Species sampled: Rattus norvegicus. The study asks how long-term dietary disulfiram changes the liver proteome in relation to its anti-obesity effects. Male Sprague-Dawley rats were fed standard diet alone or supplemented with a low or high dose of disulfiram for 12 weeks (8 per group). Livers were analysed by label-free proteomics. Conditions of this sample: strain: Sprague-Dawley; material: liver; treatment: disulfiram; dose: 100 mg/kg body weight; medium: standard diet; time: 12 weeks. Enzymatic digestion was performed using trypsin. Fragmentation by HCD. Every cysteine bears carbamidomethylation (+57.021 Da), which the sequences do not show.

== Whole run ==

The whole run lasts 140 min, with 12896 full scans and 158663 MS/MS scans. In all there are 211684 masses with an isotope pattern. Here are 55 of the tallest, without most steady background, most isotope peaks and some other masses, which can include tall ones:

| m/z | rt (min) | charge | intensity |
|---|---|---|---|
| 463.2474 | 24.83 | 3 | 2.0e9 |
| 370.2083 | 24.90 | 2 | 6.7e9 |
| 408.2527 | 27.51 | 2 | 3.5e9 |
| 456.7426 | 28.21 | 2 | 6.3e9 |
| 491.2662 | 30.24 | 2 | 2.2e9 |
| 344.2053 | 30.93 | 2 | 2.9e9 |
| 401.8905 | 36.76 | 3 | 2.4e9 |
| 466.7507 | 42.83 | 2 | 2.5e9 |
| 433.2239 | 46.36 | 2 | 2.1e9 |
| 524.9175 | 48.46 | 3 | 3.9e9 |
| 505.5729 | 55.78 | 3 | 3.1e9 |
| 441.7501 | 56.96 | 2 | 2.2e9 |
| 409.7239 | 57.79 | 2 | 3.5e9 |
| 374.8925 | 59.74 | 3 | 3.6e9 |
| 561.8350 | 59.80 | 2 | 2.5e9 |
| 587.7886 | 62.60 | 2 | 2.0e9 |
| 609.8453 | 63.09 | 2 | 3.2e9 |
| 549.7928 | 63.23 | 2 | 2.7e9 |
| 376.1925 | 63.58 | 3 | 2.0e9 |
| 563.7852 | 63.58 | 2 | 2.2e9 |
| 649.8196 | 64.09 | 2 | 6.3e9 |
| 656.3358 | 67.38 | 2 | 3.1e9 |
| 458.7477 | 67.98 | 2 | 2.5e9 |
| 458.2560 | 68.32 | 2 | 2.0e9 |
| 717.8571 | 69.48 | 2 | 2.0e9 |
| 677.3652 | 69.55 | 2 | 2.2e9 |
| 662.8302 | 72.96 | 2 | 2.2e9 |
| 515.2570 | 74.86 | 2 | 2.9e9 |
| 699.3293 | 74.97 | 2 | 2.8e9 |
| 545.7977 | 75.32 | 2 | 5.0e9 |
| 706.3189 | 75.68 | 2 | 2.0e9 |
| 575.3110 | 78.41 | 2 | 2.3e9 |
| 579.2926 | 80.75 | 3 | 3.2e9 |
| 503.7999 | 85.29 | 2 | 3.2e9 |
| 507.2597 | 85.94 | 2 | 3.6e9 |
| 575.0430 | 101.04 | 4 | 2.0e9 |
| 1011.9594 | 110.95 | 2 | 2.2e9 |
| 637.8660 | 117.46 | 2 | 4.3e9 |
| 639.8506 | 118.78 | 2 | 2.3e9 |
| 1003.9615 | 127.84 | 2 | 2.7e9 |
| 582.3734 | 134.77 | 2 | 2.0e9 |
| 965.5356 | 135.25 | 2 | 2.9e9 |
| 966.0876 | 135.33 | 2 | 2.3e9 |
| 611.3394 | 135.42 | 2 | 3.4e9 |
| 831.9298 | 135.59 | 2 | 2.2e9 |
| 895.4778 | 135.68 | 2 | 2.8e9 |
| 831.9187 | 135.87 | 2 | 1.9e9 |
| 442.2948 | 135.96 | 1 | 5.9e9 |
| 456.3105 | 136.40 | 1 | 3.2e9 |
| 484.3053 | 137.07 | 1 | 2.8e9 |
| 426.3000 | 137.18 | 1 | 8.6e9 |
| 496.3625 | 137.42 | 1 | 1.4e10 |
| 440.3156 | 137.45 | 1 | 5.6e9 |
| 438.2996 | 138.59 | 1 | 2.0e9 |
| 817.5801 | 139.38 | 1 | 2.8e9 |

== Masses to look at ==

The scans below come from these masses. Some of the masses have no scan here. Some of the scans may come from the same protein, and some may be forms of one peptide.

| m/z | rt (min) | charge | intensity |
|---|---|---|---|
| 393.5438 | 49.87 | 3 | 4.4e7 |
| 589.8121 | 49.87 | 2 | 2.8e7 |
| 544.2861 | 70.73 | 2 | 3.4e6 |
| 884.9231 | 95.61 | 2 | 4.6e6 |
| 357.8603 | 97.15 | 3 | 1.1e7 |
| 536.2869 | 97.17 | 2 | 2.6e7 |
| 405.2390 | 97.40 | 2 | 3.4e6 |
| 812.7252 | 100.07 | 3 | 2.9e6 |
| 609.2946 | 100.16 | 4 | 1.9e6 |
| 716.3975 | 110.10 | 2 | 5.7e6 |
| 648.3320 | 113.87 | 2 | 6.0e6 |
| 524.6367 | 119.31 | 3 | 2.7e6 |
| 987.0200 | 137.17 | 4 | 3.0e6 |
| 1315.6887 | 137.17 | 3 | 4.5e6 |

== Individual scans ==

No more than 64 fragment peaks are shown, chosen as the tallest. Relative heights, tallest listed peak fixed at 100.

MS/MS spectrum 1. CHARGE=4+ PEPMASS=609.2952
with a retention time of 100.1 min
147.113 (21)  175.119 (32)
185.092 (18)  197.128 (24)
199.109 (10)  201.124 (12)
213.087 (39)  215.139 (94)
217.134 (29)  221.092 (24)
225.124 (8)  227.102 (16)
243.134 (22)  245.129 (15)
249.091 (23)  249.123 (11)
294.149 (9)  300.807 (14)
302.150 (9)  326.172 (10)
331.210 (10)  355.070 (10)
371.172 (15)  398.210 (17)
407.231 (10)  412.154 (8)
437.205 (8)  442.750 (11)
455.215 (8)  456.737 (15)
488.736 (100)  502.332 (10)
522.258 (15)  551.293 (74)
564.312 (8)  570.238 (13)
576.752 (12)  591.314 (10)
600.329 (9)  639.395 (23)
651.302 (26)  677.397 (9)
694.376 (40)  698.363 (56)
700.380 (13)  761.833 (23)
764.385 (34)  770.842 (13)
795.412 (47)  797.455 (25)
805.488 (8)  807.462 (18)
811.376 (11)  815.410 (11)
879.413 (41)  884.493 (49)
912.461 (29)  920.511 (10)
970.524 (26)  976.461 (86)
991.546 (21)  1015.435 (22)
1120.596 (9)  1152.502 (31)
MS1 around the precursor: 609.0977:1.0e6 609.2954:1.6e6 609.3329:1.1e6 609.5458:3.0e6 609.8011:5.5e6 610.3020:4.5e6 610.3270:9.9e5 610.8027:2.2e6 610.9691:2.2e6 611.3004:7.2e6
Ranked matches:
  REDDNSGIQHPFGSVPFGYGVR (prob. 0.90)
Protein: Sterol 26-hydroxylase, mitochondrial (Cyp27a1, P17178)
Fragment matches: y_1 at 175.119, PFG internal at 302.150, y_3 at 331.210, y_7++ at 398.210, y_5 at 551.293, b_10++ at 576.752, y_6 at 698.363, b_14-H2O++ at 761.833, b_14++ at 770.842, y_7 at 795.412, b_15-H2O++ at 811.376, b_9 at 1015.435, b_10 at 1152.502

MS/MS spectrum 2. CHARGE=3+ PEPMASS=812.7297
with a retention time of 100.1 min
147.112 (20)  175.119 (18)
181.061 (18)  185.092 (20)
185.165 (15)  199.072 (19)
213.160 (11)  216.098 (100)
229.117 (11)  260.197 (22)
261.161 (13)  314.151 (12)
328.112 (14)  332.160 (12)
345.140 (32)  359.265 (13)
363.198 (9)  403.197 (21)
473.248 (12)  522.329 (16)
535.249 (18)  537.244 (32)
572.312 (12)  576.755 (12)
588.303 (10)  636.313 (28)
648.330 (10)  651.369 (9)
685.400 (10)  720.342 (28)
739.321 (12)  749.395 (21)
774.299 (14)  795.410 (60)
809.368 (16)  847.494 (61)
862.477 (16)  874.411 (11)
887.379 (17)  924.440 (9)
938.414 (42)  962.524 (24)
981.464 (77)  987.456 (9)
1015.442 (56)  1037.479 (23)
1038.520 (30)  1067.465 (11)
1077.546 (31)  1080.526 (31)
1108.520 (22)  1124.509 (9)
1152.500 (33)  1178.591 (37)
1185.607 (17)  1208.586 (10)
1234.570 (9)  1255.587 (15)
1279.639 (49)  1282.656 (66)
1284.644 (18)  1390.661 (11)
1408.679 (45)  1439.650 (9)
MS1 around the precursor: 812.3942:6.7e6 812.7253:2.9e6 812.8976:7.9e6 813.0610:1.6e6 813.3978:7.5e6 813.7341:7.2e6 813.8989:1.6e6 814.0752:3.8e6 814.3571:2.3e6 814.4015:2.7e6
Ranked matches:
  REDDNSGIQHPFGSVPFGYGVR with an M+2 precursor (prob. 0.90)
Protein: Sterol 26-hydroxylase, mitochondrial (Cyp27a1, P17178)
Fragment matches: y_1 at 175.119, b_10++ at 576.755, b_7 at 774.299, y_7 at 795.410, b_8 at 887.379, b_9 at 1015.442, a_10 at 1124.509, b_10 at 1152.500, y_11 at 1185.607, y_12 at 1282.656

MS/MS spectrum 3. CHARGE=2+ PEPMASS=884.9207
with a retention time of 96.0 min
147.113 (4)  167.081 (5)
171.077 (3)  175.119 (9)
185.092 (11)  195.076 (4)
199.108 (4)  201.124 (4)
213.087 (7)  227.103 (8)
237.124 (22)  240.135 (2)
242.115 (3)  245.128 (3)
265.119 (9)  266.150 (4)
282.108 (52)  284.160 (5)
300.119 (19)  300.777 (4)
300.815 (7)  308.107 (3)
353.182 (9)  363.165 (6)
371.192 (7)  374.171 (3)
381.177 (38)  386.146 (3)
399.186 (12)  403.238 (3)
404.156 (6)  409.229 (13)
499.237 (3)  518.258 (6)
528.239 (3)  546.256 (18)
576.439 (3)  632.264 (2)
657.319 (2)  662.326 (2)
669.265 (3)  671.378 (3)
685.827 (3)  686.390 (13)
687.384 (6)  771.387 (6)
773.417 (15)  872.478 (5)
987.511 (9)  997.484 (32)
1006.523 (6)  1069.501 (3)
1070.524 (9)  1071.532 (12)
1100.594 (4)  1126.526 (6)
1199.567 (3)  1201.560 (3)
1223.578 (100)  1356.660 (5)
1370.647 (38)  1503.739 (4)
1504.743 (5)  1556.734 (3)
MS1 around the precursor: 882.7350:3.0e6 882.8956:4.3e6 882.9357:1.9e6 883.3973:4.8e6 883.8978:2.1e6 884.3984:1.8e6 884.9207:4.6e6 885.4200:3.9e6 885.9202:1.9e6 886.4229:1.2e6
Ranked matches:
  DPSVFPEPESFQPHR (prob. 0.99)
Protein: Sterol 26-hydroxylase, mitochondrial (Cyp27a1, P17178)
Fragment matches: y_1 at 175.119, a_2 at 185.092, b_2-H2O at 195.076, PE-CO internal at 199.108, b_2 at 213.087, PE internal at 227.103, FP internal at 245.128, PSV-H2O internal at 266.150, b_3-H2O at 282.108, PSV internal at 284.160, b_3 at 300.119, SFQ internal at 363.165, a_4 at 371.192, FPE internal at 374.171, b_4-H2O at 381.177, b_4 at 399.186, y_3 at 409.229, a_5 at 518.258, b_5-H2O at 528.239, b_5 at 546.256, PSVFPE internal at 657.319, y_11++ at 685.827, y_6 at 771.387, y_8 at 997.484, y_9 at 1126.526, y_10 at 1223.578, y_11 at 1370.647, y_13 at 1556.734

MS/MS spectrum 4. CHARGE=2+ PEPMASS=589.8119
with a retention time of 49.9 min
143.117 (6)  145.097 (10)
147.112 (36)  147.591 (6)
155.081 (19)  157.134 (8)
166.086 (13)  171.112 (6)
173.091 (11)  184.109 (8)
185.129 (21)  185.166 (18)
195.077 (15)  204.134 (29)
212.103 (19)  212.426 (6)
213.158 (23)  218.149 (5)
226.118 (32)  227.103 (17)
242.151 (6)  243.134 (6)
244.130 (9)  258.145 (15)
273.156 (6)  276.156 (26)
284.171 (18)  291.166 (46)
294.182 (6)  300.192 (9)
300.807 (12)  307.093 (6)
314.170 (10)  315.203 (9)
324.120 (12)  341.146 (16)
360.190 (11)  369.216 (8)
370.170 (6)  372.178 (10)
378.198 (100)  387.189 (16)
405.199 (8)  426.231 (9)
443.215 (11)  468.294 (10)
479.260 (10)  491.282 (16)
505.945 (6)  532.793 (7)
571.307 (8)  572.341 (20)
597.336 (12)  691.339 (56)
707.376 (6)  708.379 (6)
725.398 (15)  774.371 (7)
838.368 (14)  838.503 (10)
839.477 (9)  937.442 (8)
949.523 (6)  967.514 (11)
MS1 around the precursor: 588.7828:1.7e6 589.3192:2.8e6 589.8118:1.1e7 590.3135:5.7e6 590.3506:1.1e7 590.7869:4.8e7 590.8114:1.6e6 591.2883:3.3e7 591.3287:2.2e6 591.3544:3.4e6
Ranked matches:
  NPEIQEALHK (prob. 0.99)
Protein: Sterol 26-hydroxylase, mitochondrial (Cyp27a1, P17178)
Fragment matches: y_1 at 147.112, a_2 at 184.109, b_2-NH3 at 195.077, b_2 at 212.103, y_2 at 284.171, EAL internal at 314.170, b_3-NH3 at 324.120, b_3 at 341.146, y_4 at 468.294, y_9++ at 532.793, y_5 at 597.336, y_6-H2O at 707.376, y_6 at 725.398, y_8 at 967.514
Looks chimeric with: ATAVM[Oxidation]PDGQFK (2+, m/z 590.79): b_2 at 173.091, b_3 at 244.130, y_2 at 294.182, y_4 at 479.260, y_6 at 691.339, y_8 at 937.442

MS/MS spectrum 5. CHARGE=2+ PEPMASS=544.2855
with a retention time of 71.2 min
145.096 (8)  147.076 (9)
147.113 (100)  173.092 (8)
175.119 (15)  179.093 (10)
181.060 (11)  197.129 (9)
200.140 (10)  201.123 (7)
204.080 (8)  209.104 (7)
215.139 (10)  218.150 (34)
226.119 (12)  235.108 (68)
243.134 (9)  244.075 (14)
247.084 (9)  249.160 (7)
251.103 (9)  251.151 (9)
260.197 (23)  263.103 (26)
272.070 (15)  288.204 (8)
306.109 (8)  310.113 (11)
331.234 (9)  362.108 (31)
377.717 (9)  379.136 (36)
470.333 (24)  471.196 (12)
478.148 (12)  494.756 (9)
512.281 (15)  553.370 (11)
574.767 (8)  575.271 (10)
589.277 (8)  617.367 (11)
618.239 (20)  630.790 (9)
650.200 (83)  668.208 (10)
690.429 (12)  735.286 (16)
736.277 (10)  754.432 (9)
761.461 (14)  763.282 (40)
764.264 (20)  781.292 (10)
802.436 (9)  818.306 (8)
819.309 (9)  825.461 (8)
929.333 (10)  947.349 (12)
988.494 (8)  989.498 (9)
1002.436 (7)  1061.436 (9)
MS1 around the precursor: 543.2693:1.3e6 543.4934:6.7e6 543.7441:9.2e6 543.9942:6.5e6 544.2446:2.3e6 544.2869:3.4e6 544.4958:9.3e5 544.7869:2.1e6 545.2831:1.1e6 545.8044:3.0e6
Ranked matches:
  DFAHM[Oxidation]PLLK (prob. 0.99)
Protein: Sterol 26-hydroxylase, mitochondrial (Cyp27a1, P17178)
Fragment matches: y_1 at 147.113, a_2 at 235.108, y_2 at 260.197, b_2 at 263.103, y_6++ at 377.717, y_4 at 470.333, b_4 at 471.196, p-CH4SO++ at 512.281, y_5-CH4SO at 553.370, y_5 at 617.367, b_5 at 618.239, y_6-CH4SO at 690.429, y_6 at 754.432, y_7-CH4SO at 761.461, y_7 at 825.461

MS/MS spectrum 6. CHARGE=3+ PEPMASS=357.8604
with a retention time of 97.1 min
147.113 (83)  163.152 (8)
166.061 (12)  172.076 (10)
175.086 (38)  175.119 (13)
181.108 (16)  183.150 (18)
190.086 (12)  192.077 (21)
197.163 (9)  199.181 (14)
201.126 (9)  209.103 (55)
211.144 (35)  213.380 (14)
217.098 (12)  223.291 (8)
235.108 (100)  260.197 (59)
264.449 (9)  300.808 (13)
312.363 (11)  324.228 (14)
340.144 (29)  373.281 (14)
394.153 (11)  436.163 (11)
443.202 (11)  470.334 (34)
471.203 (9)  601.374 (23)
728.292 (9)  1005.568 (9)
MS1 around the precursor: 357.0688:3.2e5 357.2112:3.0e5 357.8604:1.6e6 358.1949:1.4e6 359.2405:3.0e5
Against scan 5, this peptide measures about 16.00 Da lighter. Shared peaks include that scan's b_4, y_1, y_2 and y_4. Shifted by that mass: that scan's y_5 to 601.374.
Ranked matches:
  DFAHMPLLK (prob. 0.99)
Protein: Sterol 26-hydroxylase, mitochondrial (Cyp27a1, P17178)
Fragment matches: y_1 at 147.113, AH-CO internal at 181.108, PL-CO internal at 183.150, AH internal at 209.103, PL internal at 211.144, a_2 at 235.108, y_2 at 260.197, PLL internal at 324.228, AHM internal at 340.144, y_3 at 373.281, a_4 at 443.202, y_4 at 470.334, b_4 at 471.203, y_5 at 601.374

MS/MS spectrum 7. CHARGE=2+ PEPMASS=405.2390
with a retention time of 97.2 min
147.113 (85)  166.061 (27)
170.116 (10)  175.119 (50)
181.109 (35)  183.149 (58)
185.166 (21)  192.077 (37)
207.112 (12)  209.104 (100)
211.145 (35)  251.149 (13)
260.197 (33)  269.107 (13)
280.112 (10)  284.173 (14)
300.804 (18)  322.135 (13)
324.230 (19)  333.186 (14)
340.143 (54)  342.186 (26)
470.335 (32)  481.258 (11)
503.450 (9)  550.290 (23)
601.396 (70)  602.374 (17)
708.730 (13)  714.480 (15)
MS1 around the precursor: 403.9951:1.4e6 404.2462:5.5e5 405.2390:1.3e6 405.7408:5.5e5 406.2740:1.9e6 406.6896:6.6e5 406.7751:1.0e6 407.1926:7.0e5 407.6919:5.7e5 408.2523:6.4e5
Against scan 6, this peptide measures about 262.10 Da lighter. The peaks in common include scan 6's y_1, y_2 and y_4. Moved by the same mass: scan 6's b_4 to 209.104 (b_2 here).
Ranked matches:
  AHMPLLK (prob. 0.85)
Protein: Sterol 26-hydroxylase, mitochondrial (Cyp27a1, P17178)
Fragment matches: y_1 at 147.113, a_2 at 181.109, PL-CO internal at 183.149, b_2 at 209.104, PL internal at 211.145, y_2 at 260.197, HM internal at 269.107, b_3-H2O at 322.135, PLL internal at 324.230, b_3 at 340.143, MPL internal at 342.186, y_4 at 470.335, b_5 at 550.290

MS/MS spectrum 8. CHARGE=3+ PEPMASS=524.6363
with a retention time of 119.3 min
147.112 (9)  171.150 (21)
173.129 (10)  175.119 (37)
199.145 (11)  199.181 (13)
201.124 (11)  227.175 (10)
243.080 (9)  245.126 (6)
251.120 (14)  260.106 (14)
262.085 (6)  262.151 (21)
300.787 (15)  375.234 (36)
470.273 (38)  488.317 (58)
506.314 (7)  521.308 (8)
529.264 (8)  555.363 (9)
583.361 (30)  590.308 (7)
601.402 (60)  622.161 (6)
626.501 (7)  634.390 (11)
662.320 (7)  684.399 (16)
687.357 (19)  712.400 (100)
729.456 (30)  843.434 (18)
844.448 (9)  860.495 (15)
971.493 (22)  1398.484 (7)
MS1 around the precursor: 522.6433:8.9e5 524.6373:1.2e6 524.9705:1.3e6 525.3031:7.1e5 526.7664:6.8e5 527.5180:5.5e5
Ranked matches:
  RIAELEMQLLLSR (prob. 0.99)
Protein: Sterol 26-hydroxylase, mitochondrial (Cyp27a1, P17178)
Fragment matches: LS-CO internal at 173.129, y_1 at 175.119, LL-CO internal at 199.181, LS internal at 201.124, LL internal at 227.175, y_2-NH3 at 245.126, MQ internal at 260.106, y_2 at 262.151, y_3 at 375.234, b_4 at 470.273, y_4 at 488.317, a_5 at 555.363, b_5 at 583.361, y_5 at 601.402, a_6 at 684.399, b_6 at 712.400, y_6 at 729.456, b_7 at 843.434, y_7 at 860.495, b_8 at 971.493

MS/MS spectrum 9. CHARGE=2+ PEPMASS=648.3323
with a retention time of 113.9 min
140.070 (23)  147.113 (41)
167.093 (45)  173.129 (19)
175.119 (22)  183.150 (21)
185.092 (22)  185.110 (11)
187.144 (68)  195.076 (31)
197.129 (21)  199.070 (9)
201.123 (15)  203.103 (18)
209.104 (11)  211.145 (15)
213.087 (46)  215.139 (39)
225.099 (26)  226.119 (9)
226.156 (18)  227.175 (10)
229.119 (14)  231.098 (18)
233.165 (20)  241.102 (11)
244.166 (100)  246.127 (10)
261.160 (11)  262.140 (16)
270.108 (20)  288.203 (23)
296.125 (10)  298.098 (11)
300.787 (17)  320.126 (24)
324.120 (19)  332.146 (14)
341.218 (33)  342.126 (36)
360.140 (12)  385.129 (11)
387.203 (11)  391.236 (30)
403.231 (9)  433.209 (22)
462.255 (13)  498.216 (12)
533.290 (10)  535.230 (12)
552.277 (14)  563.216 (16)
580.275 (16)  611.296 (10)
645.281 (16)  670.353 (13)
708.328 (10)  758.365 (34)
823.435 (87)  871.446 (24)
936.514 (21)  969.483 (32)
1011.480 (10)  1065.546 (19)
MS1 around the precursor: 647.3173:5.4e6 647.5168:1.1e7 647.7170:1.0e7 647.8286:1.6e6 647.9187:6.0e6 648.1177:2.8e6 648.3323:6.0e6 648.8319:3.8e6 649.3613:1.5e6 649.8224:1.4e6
Ranked matches:
  ETEIN[Deamidated]GFLFPK (prob. 0.95)
Protein: Sterol 26-hydroxylase, mitochondrial (Cyp27a1, P17178)
Fragment matches: y_1 at 147.113, a_2 at 203.103, b_2-H2O at 213.087, y_2-H2O at 226.156, b_2 at 231.098, y_2 at 244.166, N[Deamidated]GF internal at 320.126, a_3 at 332.146, b_3-H2O at 342.126, b_3 at 360.140, y_3 at 391.236, IN[Deamidated]GF internal at 433.209, y_9++ at 533.290, b_6 at 645.281, y_7 at 823.435, y_8 at 936.514, y_9 at 1065.546

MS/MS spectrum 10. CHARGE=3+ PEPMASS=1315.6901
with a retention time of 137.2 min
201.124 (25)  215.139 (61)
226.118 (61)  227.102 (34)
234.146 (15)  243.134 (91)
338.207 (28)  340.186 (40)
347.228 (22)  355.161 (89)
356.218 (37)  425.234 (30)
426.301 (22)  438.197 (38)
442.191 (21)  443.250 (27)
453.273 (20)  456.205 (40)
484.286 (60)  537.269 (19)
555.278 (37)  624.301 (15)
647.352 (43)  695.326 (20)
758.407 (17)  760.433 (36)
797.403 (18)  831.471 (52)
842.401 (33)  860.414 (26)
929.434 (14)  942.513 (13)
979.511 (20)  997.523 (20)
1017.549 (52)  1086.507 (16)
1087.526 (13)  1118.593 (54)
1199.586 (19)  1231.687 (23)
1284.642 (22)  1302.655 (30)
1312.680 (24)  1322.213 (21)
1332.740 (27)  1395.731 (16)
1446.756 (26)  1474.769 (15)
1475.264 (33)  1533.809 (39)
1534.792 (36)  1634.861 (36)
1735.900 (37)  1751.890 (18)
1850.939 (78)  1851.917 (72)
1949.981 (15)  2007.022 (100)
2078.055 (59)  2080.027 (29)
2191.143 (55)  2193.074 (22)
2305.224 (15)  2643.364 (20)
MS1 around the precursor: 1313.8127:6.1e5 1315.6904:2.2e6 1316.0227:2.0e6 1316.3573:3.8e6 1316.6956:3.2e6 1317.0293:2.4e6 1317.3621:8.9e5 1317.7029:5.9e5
Ranked matches:
  ELLSPQETVGTFPELILAGVDTTSNTLTWALYHLSK (prob. 0.99)
Protein: Sterol 26-hydroxylase, mitochondrial (Cyp27a1, P17178)
Fragment matches: LS internal at 201.124, a_2 at 215.139, PQ internal at 226.118, PE internal at 227.102, y_2 at 234.146, b_2 at 243.134, b_3-H2O at 338.207, PEL internal at 340.186, y_3 at 347.228, PQE internal at 355.161, b_3 at 356.218, b_4-H2O at 425.234, SPQE internal at 442.191, b_4 at 443.250, PELI internal at 453.273, PQET internal at 456.205, y_4 at 484.286, PQETV internal at 555.278, y_5 at 647.352, y_13-H2O++ at 758.407, y_6 at 760.433, b_7 at 797.403, y_7 at 831.471, b_9-H2O at 979.511, b_9 at 997.523, y_8 at 1017.549, y_9 at 1118.593, y_10 at 1231.687, b_12-H2O at 1284.642, b_12 at 1302.655, y_24++ at 1322.213, y_11 at 1332.740, y_25++ at 1395.731, y_12 at 1446.756, y_27++ at 1474.769, y_27++ isotope at 1475.264, y_13 at 1533.809, y_14 at 1634.861, y_15 at 1735.900, y_32++ at 1751.890, y_16 at 1850.939, y_17 at 1949.981, y_18 at 2007.022, y_19 at 2078.055, y_20 at 2191.143, y_24 at 2643.364

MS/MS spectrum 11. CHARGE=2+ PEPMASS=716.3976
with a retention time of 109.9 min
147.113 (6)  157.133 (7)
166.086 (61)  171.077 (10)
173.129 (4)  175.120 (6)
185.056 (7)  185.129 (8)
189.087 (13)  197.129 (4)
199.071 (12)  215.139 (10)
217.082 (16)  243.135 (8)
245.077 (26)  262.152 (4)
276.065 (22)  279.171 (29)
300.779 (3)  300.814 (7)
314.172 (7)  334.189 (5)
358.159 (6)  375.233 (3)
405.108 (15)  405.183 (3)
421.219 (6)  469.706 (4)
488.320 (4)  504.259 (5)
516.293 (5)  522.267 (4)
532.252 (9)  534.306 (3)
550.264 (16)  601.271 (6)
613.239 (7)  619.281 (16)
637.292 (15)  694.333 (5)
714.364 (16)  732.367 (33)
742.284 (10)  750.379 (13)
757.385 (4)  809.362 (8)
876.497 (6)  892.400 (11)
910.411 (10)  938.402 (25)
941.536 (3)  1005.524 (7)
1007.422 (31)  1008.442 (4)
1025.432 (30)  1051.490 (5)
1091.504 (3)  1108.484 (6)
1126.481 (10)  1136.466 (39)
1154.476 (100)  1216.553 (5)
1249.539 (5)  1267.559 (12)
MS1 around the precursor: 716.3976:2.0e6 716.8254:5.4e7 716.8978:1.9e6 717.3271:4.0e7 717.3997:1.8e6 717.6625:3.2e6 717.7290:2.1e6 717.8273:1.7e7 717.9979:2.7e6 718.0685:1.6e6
Compared with scan 8, this peptide measures about 140.11 Da lighter. Shared peaks include that scan's y_1, y_2, y_3 and y_4.
Ranked matches:
  IAELEM[Oxidation]QLLLSR (prob. 0.90)
Protein: Sterol 26-hydroxylase, mitochondrial (Cyp27a1, P17178)
Fragment matches: a_2 at 157.133, y_1 at 175.120, b_2 at 185.129, y_2 at 262.152, b_3 at 314.172, y_3 at 375.233, y_4 at 488.320, y_7 at 876.497
Looks chimeric with: ESPVHSICDELF (2+, m/z 716.83): y_1 at 166.086, b_2 at 217.082, y_2 at 279.171, b_5 at 550.264, b_6 at 637.292, b_7 at 750.379, b_8 at 910.411, b_9 at 1025.432, b_10 at 1154.476, b_11 at 1267.559

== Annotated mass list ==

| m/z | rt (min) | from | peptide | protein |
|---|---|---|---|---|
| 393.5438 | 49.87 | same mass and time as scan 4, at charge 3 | NPEIQEALHK | Cyp27a1 |
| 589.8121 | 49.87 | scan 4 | NPEIQEALHK | Cyp27a1 |
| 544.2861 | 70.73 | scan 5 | DFAHM[Oxidation]PLLK | Cyp27a1 |
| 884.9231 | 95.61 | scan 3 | DPSVFPEPESFQPHR | Cyp27a1 |
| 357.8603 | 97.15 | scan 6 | DFAHMPLLK | Cyp27a1 |
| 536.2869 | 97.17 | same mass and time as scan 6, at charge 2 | DFAHMPLLK | Cyp27a1 |
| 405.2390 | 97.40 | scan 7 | AHMPLLK | Cyp27a1 |
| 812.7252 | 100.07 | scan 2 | REDDNSGIQHPFGSVPFGYGVR with an M+2 precursor | Cyp27a1 |
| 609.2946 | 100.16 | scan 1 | REDDNSGIQHPFGSVPFGYGVR | Cyp27a1 |
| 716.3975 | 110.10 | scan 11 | IAELEM[Oxidation]QLLLSR | Cyp27a1 |
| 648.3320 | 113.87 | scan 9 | ETEIN[Deamidated]GFLFPK | Cyp27a1 |
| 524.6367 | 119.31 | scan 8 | RIAELEMQLLLSR | Cyp27a1 |
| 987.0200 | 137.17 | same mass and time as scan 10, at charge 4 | ELLSPQETVGTFPELILAGVDTTSNTLTWALYHLSK | Cyp27a1 |
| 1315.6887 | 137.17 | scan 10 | ELLSPQETVGTFPELILAGVDTTSNTLTWALYHLSK | Cyp27a1 |

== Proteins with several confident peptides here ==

- Scans 1, 2, 3, 4, 5, 6, 7, 8, 9, 10 and 11: 9 peptides of Sterol 26-hydroxylase, mitochondrial (Cyp27a1, P17178). These scans cover residues 320-365, 381-389, 413-423, 437-451, 456-477 and 483-495 of its 533 residues.